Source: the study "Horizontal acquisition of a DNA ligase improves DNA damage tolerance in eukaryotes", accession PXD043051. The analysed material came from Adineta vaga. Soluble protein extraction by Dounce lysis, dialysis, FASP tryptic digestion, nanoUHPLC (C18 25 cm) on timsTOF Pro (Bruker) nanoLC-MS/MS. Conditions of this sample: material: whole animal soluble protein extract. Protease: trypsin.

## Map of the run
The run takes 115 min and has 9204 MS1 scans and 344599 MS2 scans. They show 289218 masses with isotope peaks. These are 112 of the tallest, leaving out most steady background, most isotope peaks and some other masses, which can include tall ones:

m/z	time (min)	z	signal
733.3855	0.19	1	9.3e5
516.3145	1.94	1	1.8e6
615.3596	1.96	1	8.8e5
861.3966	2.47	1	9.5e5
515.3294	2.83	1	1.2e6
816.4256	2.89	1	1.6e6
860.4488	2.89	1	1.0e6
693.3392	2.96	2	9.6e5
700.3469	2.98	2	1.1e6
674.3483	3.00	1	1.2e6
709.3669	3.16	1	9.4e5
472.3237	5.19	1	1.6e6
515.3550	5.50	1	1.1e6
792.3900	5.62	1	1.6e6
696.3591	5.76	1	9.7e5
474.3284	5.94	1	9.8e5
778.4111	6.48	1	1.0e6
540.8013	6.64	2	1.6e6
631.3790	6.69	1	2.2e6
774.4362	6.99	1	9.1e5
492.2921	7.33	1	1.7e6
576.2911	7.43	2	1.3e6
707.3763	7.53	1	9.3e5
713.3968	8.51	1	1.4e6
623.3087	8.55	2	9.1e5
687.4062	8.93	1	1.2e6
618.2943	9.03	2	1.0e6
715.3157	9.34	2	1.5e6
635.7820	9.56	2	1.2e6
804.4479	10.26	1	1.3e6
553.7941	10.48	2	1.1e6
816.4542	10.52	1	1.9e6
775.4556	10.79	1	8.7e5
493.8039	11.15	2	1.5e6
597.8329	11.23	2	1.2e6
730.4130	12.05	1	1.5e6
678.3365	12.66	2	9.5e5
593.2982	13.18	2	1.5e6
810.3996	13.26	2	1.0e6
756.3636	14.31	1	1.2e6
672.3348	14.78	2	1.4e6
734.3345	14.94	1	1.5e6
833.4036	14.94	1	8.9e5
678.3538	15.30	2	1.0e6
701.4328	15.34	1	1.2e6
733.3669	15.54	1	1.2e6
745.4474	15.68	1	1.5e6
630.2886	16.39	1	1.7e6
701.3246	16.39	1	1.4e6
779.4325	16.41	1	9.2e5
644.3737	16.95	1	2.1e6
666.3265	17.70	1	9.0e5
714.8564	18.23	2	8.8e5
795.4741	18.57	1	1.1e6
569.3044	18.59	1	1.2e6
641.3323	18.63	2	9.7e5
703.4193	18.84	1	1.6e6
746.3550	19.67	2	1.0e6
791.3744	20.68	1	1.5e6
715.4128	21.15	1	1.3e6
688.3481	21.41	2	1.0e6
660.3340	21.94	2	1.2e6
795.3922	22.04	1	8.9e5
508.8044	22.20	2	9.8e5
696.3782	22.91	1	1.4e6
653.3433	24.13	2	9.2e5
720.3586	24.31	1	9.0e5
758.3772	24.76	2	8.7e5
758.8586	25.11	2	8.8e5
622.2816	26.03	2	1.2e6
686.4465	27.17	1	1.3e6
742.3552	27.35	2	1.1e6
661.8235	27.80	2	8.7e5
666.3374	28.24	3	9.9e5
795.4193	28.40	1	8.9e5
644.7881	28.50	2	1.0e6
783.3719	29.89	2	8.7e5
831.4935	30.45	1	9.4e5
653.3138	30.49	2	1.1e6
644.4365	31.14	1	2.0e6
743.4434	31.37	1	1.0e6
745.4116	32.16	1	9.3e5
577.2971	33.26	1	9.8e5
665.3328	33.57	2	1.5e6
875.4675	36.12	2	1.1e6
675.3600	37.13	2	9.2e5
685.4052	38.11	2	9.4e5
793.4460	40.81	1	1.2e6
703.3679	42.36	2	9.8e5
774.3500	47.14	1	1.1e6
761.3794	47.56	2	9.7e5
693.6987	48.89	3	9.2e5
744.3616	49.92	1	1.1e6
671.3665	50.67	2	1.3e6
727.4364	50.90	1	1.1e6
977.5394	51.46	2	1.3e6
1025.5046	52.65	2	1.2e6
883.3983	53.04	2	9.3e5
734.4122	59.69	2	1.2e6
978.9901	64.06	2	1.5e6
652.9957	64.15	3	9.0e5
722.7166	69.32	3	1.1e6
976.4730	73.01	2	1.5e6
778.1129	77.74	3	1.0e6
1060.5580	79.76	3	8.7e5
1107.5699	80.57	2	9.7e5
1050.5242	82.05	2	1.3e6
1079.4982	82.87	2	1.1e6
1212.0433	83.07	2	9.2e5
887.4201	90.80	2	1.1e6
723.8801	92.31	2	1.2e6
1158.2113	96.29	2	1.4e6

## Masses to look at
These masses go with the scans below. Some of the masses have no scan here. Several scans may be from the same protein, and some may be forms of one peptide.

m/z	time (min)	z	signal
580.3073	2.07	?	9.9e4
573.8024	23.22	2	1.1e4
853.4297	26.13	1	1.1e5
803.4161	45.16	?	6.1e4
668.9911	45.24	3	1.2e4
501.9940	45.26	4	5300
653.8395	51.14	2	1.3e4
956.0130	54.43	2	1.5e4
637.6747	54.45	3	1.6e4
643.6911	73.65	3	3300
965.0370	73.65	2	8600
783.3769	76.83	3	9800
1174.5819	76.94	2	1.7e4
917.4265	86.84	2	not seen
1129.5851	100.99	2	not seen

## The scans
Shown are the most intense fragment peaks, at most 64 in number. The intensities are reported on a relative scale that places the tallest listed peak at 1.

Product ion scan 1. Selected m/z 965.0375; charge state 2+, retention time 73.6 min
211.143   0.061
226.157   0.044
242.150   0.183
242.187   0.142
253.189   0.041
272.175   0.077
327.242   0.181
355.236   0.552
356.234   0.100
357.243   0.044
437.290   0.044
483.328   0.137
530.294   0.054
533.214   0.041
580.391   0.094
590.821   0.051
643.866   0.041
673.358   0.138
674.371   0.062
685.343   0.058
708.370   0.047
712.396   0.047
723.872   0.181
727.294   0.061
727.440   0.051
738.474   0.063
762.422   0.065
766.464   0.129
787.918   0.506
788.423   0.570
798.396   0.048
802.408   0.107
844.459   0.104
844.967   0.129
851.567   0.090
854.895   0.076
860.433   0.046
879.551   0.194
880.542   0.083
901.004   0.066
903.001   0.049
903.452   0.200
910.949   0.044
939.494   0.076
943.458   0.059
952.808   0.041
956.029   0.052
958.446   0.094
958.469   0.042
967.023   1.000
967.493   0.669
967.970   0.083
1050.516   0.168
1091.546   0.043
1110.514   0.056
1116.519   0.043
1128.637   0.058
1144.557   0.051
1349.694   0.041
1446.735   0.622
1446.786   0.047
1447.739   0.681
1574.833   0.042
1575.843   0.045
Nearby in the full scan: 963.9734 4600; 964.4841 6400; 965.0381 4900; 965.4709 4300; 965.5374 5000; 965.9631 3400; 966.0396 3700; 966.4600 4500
Potential peptides:
#1 GALIKPWLFTEIQEQR (confidence 0.99)
From: tRNA-dihydrouridine(47) synthase [NAD(P)(+)] (EDS130_LOCUS12646, A0A814DKJ9, Adineta ricciae)
What each peak is: 242.15 = b3, 355.24 = b4, 483.33 = b5, 580.39 = b6, 673.36 = y5, 723.87 = y11^2, 766.46 = b7, 787.92 = y12^2, 788.42 = y12^2 13C, 802.41 = y6, 844.46 = y13^2, 844.97 = y13^2 13C, 879.55 = b8, 901.00 = y14^2, 903.45 = y7, 956.03 = prec-H2O^2, 1050.52 = y8, 1349.69 = y10, 1446.74 = y11, 1447.74 = y11 13C, 1574.83 = y12, 1575.84 = y12 13C

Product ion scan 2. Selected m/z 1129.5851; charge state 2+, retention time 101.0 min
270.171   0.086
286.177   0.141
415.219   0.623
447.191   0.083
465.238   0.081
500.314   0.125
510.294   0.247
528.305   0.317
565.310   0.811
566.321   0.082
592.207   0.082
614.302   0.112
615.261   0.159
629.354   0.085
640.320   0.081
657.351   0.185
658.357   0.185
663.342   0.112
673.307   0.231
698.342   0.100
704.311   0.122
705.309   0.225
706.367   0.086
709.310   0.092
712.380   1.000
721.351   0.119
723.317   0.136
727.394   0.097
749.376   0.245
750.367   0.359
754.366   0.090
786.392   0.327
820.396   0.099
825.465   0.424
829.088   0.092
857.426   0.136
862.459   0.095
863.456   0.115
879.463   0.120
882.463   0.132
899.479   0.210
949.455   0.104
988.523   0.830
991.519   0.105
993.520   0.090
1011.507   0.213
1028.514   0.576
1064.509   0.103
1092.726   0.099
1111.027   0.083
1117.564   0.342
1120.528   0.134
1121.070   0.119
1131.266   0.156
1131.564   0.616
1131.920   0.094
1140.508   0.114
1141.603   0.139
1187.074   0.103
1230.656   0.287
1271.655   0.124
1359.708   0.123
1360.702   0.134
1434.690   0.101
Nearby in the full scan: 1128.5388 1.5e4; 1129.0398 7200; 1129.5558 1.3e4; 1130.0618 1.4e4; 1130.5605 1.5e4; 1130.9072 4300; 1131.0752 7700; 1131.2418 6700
Potential peptides:
#1 TIAEIEEIELEYLFNYIR (confidence 0.99)
From: Histone RNA hairpin-binding protein RNA-binding domain-containing protein (OKA104_LOCUS1997, A0A813ZNM1, Adineta steineri)
What each peak is: 286.18 = b3, 415.22 = b4, 510.29 = b5-H2O, 528.31 = b5, 565.31 = y4, 629.35 = a6, 657.35 = b6, 712.38 = y5, 786.39 = b7, 825.47 = y6, 857.43 = y13-NH3^2, 899.48 = b8, 988.52 = y7, 1028.51 = b9, 1117.56 = y8, 1121.07 = prec-NH3^2, 1141.60 = b10, 1230.66 = y9, 1359.71 = y10, 1360.70 = y10 13C

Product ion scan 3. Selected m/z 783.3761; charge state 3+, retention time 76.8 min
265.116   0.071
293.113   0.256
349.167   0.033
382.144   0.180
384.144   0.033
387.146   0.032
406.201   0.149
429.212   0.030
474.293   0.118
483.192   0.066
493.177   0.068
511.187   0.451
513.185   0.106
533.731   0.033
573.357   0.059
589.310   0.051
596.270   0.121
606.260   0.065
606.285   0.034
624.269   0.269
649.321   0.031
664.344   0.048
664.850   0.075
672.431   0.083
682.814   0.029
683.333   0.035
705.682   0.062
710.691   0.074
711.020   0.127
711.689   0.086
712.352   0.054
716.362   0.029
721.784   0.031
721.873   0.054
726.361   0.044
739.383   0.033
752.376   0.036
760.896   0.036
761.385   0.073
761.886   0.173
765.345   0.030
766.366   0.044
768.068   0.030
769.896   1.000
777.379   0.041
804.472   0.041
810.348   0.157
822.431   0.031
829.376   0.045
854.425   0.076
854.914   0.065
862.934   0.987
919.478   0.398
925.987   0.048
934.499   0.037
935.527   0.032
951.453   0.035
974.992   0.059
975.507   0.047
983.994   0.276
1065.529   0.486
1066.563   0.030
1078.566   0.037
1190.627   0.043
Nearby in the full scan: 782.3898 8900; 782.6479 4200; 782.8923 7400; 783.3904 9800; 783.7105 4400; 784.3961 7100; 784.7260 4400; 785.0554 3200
Potential peptides:
#1 SMYEIWPNHQQMMVVLVDK (confidence 0.99)
From: MIF4G domain-containing protein (XAT740_LOCUS45282, A0A815Z5A5, Adineta ricciae)
What each peak is: 265.12 = internal-YE-CO, 293.11 = internal-YE, 382.14 = b3, 429.21 = internal-EIW, 474.29 = y4, 483.19 = a4, 493.18 = b4-H2O, 511.19 = b4, 573.36 = y5, 596.27 = a5, 606.26 = b5-H2O, 624.27 = b5, 664.34 = y11^2, 664.85 = y11^2 13C, 672.43 = y6, 710.69 = y17^3, 711.02 = y17^3 13C, 760.90 = y13-H2O^2, 761.39 = y13-NH3^2, 769.90 = y13^2, 777.38 = prec-H2O^3, 810.35 = b6, 854.43 = y14-NH3^2, 862.93 = y14^2, 919.48 = y15^2, 934.50 = y8, 974.99 = y16-H2O^2, 983.99 = y16^2, 1065.53 = y17^2, 1190.63 = y10

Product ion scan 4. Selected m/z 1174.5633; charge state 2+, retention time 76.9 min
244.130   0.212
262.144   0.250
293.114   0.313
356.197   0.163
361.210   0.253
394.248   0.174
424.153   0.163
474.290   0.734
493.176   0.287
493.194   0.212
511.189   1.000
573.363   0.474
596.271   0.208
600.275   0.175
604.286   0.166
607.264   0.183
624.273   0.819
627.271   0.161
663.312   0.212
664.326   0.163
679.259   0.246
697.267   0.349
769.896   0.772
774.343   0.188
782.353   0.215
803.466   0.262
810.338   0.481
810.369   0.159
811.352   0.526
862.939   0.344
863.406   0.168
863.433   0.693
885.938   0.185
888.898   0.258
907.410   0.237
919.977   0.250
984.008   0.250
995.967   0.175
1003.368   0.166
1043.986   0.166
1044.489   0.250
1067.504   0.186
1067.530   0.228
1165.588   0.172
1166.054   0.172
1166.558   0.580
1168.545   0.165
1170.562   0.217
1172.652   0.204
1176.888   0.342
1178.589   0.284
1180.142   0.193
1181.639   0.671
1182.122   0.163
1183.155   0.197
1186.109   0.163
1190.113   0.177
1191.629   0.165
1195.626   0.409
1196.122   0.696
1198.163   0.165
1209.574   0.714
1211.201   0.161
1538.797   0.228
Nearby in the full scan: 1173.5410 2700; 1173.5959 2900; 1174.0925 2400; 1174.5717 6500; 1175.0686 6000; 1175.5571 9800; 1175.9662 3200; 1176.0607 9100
Same neutral mass as scan 3, in a different charge state and at about the same time. Shared peaks include that scan's b4, b5, b6, y4, y5, y13^2, y14^2 and y16^2.
Potential peptides:
#1 SMYEIWPNHQQMMVVLVDK (confidence 0.99)
From: MIF4G domain-containing protein (XAT740_LOCUS45282, A0A815Z5A5, Adineta ricciae)
What each peak is: 244.13 = y2-H2O, 262.14 = y2, 361.21 = y3, 424.15 = internal-MYE, 474.29 = y4, 493.18 = b4-H2O, 511.19 = b4, 573.36 = y5, 624.27 = b5, 769.90 = y13^2, 803.47 = y7, 810.34 = b6, 862.94 = y14^2, 907.41 = b7, 984.01 = y16^2, 1043.99 = b17^2, 1044.49 = b17^2 13C, 1165.59 = prec-H2O^2, 1166.05 = prec-NH3^2, 1538.80 = y13

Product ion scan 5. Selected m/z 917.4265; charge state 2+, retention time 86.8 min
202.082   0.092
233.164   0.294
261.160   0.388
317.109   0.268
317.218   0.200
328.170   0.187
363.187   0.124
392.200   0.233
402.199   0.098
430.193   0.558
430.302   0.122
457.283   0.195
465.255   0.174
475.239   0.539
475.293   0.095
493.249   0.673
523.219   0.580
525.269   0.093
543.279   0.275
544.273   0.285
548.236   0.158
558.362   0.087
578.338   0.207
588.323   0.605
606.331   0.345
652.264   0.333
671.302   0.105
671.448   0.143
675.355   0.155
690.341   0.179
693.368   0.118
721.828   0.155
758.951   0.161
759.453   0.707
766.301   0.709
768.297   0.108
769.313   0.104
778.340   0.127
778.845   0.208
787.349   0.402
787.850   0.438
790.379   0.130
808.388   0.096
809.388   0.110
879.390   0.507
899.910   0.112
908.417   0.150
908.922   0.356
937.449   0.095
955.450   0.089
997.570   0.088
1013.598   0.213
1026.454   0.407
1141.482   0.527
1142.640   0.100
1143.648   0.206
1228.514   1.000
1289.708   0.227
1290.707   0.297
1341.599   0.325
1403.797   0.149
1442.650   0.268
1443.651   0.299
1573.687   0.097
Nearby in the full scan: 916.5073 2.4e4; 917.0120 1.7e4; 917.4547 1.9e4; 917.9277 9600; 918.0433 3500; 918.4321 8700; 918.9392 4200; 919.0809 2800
Potential peptides:
#1 FIMTLSDFLNEC(+57.02)ESK (confidence 0.99)
From: MIF4G domain-containing protein (XAT740_LOCUS45282, A0A815Z5A5, Adineta ricciae)
What each peak is: 233.16 = a2, 261.16 = b2, 363.19 = y3, 392.20 = b3, 465.26 = a4, 475.24 = b4-H2O, 493.25 = b4, 523.22 = y4, 578.34 = a5, 588.32 = b5-H2O, 606.33 = b5, 652.26 = y5, 671.30 = y11^2, 675.36 = b6-H2O, 693.37 = b6, 721.83 = y12^2, 766.30 = y6, 778.34 = y13-H2O^2, 778.85 = y13-H2O^2 13C, 787.35 = y13^2, 787.85 = y13^2 13C, 790.38 = b7-H2O, 808.39 = b7, 879.39 = y7, 908.42 = prec-H2O^2, 937.45 = b8-H2O, 955.45 = b8, 1026.45 = y8, 1141.48 = y9, 1228.51 = y10, 1341.60 = y11, 1442.65 = y12, 1443.65 = y12 13C, 1573.69 = y13
Looks chimeric with: NSDIIFENDILQIGIK [z=2] - 202.08 = b2, 317.11 = b3, 317.22 = y3, 430.19 = b4, 430.30 = y4, 543.28 = b5, 558.36 = y5, 671.45 = y6, 690.34 = b6, 1013.60 = y9, 1142.64 = y10, 1289.71 = y11

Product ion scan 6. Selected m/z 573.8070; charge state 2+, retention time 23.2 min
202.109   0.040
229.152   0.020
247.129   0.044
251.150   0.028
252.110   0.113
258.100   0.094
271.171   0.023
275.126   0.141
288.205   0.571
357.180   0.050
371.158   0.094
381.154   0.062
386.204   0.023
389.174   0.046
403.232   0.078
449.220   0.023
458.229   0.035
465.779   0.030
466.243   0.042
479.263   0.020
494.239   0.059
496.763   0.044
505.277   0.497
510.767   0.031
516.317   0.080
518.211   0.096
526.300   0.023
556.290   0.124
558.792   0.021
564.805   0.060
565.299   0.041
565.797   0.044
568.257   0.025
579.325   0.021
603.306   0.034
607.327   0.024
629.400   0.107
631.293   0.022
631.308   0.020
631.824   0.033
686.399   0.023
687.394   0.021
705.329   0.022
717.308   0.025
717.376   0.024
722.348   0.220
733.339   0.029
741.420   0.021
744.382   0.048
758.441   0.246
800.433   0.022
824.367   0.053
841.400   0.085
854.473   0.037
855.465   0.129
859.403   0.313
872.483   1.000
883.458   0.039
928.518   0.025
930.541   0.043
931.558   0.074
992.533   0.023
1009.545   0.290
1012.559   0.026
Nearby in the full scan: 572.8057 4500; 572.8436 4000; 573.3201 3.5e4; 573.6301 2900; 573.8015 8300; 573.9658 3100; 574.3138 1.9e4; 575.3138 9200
Potential peptides:
#1 HHNELLDLR (confidence 0.99)
From: MIF4G domain-containing protein (XAT740_LOCUS45282, A0A815Z5A5, Adineta ricciae)
What each peak is: 247.13 = a2, 252.11 = internal-HN, 275.13 = b2, 288.21 = y2, 357.18 = internal-NEL, 371.16 = b3-H2O, 381.15 = internal-HNE, 386.20 = y3-NH3, 389.17 = b3, 403.23 = y3, 494.24 = internal-HNEL, 496.76 = y8-NH3^2, 505.28 = y8^2, 516.32 = y4, 518.21 = b4, 564.81 = prec-H2O^2, 565.30 = prec-NH3^2, 565.80 = prec-NH3^2 13C, 603.31 = a5, 629.40 = y5, 631.29 = b5, 741.42 = y6-NH3, 744.38 = b6, 758.44 = y6, 841.40 = b7-H2O, 854.47 = y7-H2O, 855.47 = y7-NH3, 859.40 = b7, 872.48 = y7, 992.53 = y8-NH3, 1009.55 = y8

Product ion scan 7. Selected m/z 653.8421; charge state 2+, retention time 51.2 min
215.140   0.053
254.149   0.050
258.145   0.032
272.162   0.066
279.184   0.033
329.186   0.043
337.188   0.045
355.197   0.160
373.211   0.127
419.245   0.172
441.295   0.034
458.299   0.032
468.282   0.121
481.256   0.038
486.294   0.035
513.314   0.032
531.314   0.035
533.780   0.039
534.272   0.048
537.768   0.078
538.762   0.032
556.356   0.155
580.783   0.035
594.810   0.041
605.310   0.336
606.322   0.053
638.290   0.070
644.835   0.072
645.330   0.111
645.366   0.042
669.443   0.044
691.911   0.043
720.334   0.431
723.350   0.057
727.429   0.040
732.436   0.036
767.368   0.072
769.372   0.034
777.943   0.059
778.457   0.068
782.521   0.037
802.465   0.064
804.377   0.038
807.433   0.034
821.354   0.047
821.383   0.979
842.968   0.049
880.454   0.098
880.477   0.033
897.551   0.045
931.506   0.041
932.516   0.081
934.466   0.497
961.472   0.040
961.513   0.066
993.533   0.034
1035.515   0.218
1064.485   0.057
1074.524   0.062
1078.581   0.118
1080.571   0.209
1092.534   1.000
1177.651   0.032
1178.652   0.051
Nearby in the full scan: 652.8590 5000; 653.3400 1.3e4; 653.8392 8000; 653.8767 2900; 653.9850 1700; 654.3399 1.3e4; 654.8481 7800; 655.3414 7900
Potential peptides:
#1 TLGTITDADMIR (confidence 0.99)
From: tRNA-dihydrouridine(47) synthase [NAD(P)(+)] (EDS130_LOCUS12646, A0A814DKJ9, Adineta ricciae)
What each peak is: 215.14 = b2, 254.15 = b3-H2O, 272.16 = b3, 355.20 = b4-H2O, 373.21 = b4, 419.25 = y3, 458.30 = a5, 468.28 = b5-H2O, 486.29 = b5, 534.27 = y4, 537.77 = y10-H2O^2, 594.81 = y11-NH3^2, 605.31 = y5, 644.84 = prec-H2O^2, 645.33 = prec-NH3^2, 720.33 = y6, 821.38 = y7, 934.47 = y8, 1035.52 = y9, 1074.52 = y10-H2O, 1092.53 = y10

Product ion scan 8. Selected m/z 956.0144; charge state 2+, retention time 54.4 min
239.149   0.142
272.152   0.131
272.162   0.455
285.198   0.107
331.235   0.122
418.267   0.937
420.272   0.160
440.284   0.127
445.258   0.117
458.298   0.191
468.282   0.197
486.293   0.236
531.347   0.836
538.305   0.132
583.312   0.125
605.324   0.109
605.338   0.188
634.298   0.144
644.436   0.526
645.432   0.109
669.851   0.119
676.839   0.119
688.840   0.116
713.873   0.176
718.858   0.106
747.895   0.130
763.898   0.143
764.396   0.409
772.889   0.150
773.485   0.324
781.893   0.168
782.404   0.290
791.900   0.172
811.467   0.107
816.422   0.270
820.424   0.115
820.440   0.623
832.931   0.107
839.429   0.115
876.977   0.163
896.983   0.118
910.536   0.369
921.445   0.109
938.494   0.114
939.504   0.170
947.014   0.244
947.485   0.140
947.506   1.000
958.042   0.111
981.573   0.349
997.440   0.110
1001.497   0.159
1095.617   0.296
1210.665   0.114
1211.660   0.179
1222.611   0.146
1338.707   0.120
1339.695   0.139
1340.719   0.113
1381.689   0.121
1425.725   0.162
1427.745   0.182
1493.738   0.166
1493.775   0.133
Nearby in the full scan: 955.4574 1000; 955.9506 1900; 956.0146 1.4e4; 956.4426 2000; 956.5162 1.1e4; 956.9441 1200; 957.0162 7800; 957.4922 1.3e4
Potential peptides:
#1 TGILTSENNAHEIISLAK (confidence 0.99)
From: tRNA-dihydrouridine(47) synthase [NAD(P)(+)] (EDS130_LOCUS12646, A0A814DKJ9, Adineta ricciae)
What each peak is: 272.16 = b3, 331.24 = y3, 418.27 = y4, 458.30 = a5, 468.28 = b5-H2O, 486.29 = b5, 531.35 = y5, 605.34 = y11^2, 634.30 = b12^2, 644.44 = y6, 669.85 = y12^2, 763.90 = y14^2, 773.49 = y7, 781.89 = b15-H2O^2, 816.42 = b8, 820.44 = y15^2, 876.98 = y16^2, 896.98 = y17-NH3^2, 910.54 = y8, 947.01 = prec-H2O^2, 947.51 = prec-NH3^2, 981.57 = y9, 1001.50 = b10, 1095.62 = y10, 1338.71 = y12, 1425.73 = y13, 1493.78 = b14

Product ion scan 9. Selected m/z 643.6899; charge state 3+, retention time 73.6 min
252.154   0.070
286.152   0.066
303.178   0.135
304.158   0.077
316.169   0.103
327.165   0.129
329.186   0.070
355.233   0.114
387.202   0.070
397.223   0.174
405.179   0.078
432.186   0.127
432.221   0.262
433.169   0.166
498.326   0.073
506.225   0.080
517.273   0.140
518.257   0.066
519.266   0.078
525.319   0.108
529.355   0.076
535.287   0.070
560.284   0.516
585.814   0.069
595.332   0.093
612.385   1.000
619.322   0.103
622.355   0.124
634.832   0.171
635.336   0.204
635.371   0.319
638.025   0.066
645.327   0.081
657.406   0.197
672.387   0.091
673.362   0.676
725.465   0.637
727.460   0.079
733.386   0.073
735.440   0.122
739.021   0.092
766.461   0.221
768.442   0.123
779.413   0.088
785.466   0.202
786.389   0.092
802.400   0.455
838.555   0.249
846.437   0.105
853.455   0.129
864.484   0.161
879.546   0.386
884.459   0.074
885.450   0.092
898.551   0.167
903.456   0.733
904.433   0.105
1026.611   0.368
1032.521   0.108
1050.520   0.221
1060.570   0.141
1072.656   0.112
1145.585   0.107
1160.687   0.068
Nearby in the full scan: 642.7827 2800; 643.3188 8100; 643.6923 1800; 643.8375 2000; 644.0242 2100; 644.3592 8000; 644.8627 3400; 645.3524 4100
Same neutral mass as scan 1, at another charge and at about the same time. The peaks in common include scan 1's b4, b7, b8, y5, y6, y7 and y8.
Potential peptides:
#1 GALIKPWLFTEIQEQR (confidence 0.99)
From: tRNA-dihydrouridine(47) synthase [NAD(P)(+)] (EDS130_LOCUS12646, A0A814DKJ9, Adineta ricciae)
What each peak is: 286.15 = y2-NH3, 303.18 = y2, 355.23 = b4, 397.22 = internal-PWL, 432.22 = y3, 525.32 = internal-IKPW, 560.28 = y4, 673.36 = y5, 766.46 = b7, 779.41 = y12-NH3^2, 802.40 = y6, 879.55 = b8, 885.45 = y7-H2O, 903.46 = y7, 1026.61 = b9, 1032.52 = y8-H2O, 1050.52 = y8, 1145.59 = y9-H2O

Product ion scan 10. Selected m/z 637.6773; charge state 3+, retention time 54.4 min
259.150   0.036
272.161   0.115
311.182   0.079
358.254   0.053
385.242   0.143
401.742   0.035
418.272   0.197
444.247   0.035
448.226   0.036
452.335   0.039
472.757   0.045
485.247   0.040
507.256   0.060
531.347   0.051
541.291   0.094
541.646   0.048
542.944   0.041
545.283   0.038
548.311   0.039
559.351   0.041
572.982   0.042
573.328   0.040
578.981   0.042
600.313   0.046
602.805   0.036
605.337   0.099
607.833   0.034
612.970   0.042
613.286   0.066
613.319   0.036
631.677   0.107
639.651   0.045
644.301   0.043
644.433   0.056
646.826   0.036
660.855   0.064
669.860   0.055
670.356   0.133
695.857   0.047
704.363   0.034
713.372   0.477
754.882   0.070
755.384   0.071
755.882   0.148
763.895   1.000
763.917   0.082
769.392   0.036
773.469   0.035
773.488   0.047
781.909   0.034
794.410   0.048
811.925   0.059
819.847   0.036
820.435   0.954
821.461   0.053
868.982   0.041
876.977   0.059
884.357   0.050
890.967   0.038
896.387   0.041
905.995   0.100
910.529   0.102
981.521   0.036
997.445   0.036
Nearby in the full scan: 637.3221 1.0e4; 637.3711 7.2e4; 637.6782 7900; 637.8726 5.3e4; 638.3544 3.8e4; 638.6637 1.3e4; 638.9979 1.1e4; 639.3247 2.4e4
The same neutral mass as scan 8, at another charge and at about the same time. The peaks in common include scan 8's y6, y7, y8, y11^2, y12^2, y14^2, y15^2 and y16^2.
Potential peptides:
#1 TGILTSENNAHEIISLAK (confidence 0.99)
From: tRNA-dihydrouridine(47) synthase [NAD(P)(+)] (EDS130_LOCUS12646, A0A814DKJ9, Adineta ricciae)
What each peak is: 272.16 = b3, 385.24 = b4, 418.27 = y4, 531.35 = y5, 548.31 = y10^2, 573.33 = b6, 605.34 = y11^2, 631.68 = prec-H2O^3, 644.43 = y6, 660.86 = y12-H2O^2, 669.86 = y12^2, 704.36 = y13-H2O^2, 713.37 = y13^2, 754.88 = y14-H2O^2, 755.38 = y14-NH3^2, 763.90 = y14^2, 773.47 = y7, 781.91 = b15-H2O^2, 811.93 = y15-NH3^2, 820.44 = y15^2, 876.98 = y16^2, 910.53 = y8

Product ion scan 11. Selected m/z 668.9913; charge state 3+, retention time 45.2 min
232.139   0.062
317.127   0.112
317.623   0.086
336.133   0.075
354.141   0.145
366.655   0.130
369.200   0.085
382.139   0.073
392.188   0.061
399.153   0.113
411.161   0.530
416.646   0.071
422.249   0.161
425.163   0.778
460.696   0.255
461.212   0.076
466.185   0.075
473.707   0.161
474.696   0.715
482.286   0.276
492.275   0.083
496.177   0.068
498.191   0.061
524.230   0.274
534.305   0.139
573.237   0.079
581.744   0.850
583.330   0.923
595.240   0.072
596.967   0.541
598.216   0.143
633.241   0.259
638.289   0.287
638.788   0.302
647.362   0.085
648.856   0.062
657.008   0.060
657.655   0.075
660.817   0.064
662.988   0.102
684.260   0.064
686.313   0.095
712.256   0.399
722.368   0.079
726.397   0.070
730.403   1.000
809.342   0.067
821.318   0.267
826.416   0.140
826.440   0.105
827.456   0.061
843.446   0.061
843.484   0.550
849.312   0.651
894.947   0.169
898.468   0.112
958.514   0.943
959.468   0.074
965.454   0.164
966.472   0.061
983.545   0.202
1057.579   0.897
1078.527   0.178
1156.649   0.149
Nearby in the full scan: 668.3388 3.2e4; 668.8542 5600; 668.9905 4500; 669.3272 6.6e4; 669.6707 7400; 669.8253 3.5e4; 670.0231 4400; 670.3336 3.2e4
Potential peptides:
#1 SEHDENHVVDLFTLHGR (confidence 0.99)
From: tRNA-dihydrouridine(47) synthase [NAD(P)(+)] (EDS130_LOCUS12646, A0A814DKJ9, Adineta ricciae)
What each peak is: 232.14 = y2, 336.13 = b3-H2O, 354.14 = b3, 369.20 = y3, 382.14 = internal-EHD, 416.65 = b7-NH3^2, 422.25 = y7^2, 425.16 = b7^2, 466.19 = b8-NH3^2, 474.70 = b8^2, 482.29 = y4, 496.18 = internal-HDEN, 524.23 = b9^2, 573.24 = b10-NH3^2, 581.74 = b10^2, 583.33 = y5, 596.97 = y15^3, 598.22 = b5, 638.29 = b11^2, 638.79 = b11^2 13C, 647.36 = y11^2, 662.99 = prec-H2O^3, 684.26 = a6, 712.26 = b6, 730.40 = y6, 821.32 = a7, 826.42 = y14^2, 843.48 = y7, 849.31 = b7, 894.95 = y15^2, 958.51 = y8, 959.47 = y16^2, 1057.58 = y9, 1156.65 = y10

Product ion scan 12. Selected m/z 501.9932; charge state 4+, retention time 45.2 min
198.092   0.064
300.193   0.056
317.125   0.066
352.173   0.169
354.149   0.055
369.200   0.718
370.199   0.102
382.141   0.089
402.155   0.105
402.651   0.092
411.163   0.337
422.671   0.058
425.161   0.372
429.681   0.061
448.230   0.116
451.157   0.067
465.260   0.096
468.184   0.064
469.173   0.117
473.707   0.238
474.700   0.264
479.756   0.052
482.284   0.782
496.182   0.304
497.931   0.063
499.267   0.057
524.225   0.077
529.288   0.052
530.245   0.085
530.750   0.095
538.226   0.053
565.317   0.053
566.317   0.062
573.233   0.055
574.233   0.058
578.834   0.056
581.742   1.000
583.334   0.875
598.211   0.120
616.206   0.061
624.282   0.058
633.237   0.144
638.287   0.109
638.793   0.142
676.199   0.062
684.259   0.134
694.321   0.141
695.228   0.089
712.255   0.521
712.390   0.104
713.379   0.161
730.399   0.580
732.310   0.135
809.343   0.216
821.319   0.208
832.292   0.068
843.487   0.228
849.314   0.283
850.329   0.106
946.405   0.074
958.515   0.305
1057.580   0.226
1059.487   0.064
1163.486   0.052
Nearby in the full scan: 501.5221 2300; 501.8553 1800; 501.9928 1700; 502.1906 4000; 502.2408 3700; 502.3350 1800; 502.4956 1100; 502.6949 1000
Same neutral mass as scan 11, at another charge and at about the same time. Shared peaks include that scan's b11^2, y3, y4, y5, y6, y7, y8 and y9.
Potential peptides:
#1 SEHDENHVVDLFTLHGR (confidence 0.99)
From: tRNA-dihydrouridine(47) synthase [NAD(P)(+)] (EDS130_LOCUS12646, A0A814DKJ9, Adineta ricciae)
What each peak is: 352.17 = y3-NH3, 369.20 = y3, 425.16 = b7^2, 451.16 = b4-H2O, 465.26 = y4-NH3, 469.17 = b4, 474.70 = b8^2, 479.76 = y8^2, 482.28 = y4, 496.18 = internal-HDEN, 499.27 = internal-FTLH, 524.23 = b9^2, 529.29 = y9^2, 565.32 = y5-H2O, 573.23 = b10-NH3^2, 578.83 = y10^2, 581.74 = b10^2, 583.33 = y5, 598.21 = b5, 638.29 = b11^2, 638.79 = b11^2 13C, 684.26 = a6, 695.23 = b6-NH3, 712.26 = b6, 712.39 = y6-H2O, 713.38 = y6-NH3, 730.40 = y6, 821.32 = a7, 832.29 = b7-NH3, 843.49 = y7, 849.31 = b7, 958.52 = y8, 1057.58 = y9

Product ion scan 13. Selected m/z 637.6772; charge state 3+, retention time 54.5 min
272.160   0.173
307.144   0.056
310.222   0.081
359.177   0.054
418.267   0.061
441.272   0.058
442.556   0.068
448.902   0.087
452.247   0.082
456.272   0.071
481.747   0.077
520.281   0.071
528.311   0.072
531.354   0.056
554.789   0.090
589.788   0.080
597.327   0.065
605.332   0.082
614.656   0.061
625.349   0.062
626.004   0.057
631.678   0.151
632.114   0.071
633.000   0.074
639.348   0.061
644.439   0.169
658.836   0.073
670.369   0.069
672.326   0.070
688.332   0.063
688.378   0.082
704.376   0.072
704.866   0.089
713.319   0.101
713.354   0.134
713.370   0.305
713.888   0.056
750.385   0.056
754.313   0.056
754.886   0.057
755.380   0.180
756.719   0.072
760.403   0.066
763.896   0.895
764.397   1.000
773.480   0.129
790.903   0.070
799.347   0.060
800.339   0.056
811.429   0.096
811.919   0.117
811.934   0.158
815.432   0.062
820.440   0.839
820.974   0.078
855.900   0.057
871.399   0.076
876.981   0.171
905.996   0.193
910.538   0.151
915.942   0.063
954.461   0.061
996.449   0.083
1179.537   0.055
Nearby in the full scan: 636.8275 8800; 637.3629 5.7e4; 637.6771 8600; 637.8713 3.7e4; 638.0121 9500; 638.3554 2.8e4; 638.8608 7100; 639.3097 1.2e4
Same precursor as scan 10 and at about the same time. Recurring here: scan 10's y6, y7, y8, y11^2, y13^2, y14^2, y15^2 and y16^2.
Potential peptides:
#1 TGILTSENNAHEIISLAK (confidence 0.99)
From: tRNA-dihydrouridine(47) synthase [NAD(P)(+)] (EDS130_LOCUS12646, A0A814DKJ9, Adineta ricciae)
What each peak is: 272.16 = b3, 418.27 = y4, 531.35 = y5, 605.33 = y11^2, 631.68 = prec-H2O^3, 644.44 = y6, 704.87 = y13-NH3^2, 713.37 = y13^2, 754.89 = y14-H2O^2, 755.38 = y14-NH3^2, 763.90 = y14^2, 764.40 = y14^2 13C, 773.48 = y7, 790.90 = b15^2, 811.43 = y15-H2O^2, 811.92 = y15-NH3^2, 811.93 = y15-H2O^2 13C, 820.44 = y15^2, 876.98 = y16^2, 910.54 = y8

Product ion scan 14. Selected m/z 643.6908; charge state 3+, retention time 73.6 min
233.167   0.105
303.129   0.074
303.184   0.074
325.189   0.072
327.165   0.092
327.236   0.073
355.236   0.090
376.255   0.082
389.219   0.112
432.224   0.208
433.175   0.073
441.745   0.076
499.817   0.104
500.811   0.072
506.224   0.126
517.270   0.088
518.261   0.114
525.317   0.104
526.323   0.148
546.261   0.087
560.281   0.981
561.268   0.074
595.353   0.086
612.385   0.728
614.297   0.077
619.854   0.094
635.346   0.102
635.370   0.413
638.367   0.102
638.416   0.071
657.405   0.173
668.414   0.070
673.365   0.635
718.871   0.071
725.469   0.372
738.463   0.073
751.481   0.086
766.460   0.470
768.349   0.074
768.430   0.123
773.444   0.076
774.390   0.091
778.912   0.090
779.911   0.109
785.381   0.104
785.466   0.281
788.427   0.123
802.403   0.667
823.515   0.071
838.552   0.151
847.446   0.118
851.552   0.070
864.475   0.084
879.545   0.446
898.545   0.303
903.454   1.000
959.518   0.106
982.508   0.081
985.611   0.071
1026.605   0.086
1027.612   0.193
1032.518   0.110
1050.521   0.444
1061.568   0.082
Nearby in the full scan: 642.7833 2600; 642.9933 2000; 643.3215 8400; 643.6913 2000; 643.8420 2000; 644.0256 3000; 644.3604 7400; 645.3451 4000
Same precursor as scan 9 and at about the same time. The peaks in common include that scan's b8, b9, y3, y4, y5, y6, y7 and y8.
Potential peptides:
#1 GALIKPWLFTEIQEQR (confidence 0.99)
From: tRNA-dihydrouridine(47) synthase [NAD(P)(+)] (EDS130_LOCUS12646, A0A814DKJ9, Adineta ricciae)
What each peak is: 233.17 = b5-H2O^2, 355.24 = b4, 432.22 = y3, 525.32 = internal-IKPW, 560.28 = y4, 619.85 = b11-H2O^2, 673.37 = y5, 738.46 = a7, 766.46 = b7, 778.91 = y12-H2O^2, 785.38 = y6-NH3, 802.40 = y6, 851.55 = a8, 879.55 = b8, 903.45 = y7, 1026.61 = b9, 1032.52 = y8-H2O, 1050.52 = y8

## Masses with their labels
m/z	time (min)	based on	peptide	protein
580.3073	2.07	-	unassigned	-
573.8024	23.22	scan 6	HHNELLDLR	MIF4G domain-containing protein (A0A815Z5A5)
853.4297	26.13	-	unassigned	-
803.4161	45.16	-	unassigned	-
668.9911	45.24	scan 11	SEHDENHVVDLFTLHGR	tRNA-dihydrouridine(47) synthase [NAD(P)(+)] (A0A814DKJ9)
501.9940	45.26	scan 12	SEHDENHVVDLFTLHGR	tRNA-dihydrouridine(47) synthase [NAD(P)(+)] (A0A814DKJ9)
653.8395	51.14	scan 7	TLGTITDADMIR	tRNA-dihydrouridine(47) synthase [NAD(P)(+)] (A0A814DKJ9)
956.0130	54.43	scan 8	TGILTSENNAHEIISLAK	tRNA-dihydrouridine(47) synthase [NAD(P)(+)] (A0A814DKJ9)
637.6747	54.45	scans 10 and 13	TGILTSENNAHEIISLAK	tRNA-dihydrouridine(47) synthase [NAD(P)(+)] (A0A814DKJ9)
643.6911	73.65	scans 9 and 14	GALIKPWLFTEIQEQR	tRNA-dihydrouridine(47) synthase [NAD(P)(+)] (A0A814DKJ9)
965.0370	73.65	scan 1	GALIKPWLFTEIQEQR	tRNA-dihydrouridine(47) synthase [NAD(P)(+)] (A0A814DKJ9)
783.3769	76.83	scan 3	SMYEIWPNHQQMMVVLVDK	MIF4G domain-containing protein (A0A815Z5A5)
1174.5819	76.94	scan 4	SMYEIWPNHQQMMVVLVDK	MIF4G domain-containing protein (A0A815Z5A5)
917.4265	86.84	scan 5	FIMTLSDFLNEC(+57.02)ESK	MIF4G domain-containing protein (A0A815Z5A5)
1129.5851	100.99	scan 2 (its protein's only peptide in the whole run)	TIAEIEEIELEYLFNYIR	Histone RNA hairpin-binding protein RNA-binding domain-containing protein (A0A813ZNM1) (rests on one peptide)

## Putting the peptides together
- Scans 1, 7, 8, 9, 10, 11, 12, 13 and 14: 4 peptides of tRNA-dihydrouridine(47) synthase [NAD(P)(+)] (EDS130_LOCUS12646, A0A814DKJ9, Adineta ricciae). These scans cover residues 311-322, 468-485, 489-505 and 561-576 of its 689 residues.
- Scans 3, 4, 5 and 6: 3 peptides of MIF4G domain-containing protein (XAT740_LOCUS45282, A0A815Z5A5, Adineta ricciae). These scans cover residues 658-676, 724-732 and 858-872 of its 932 residues.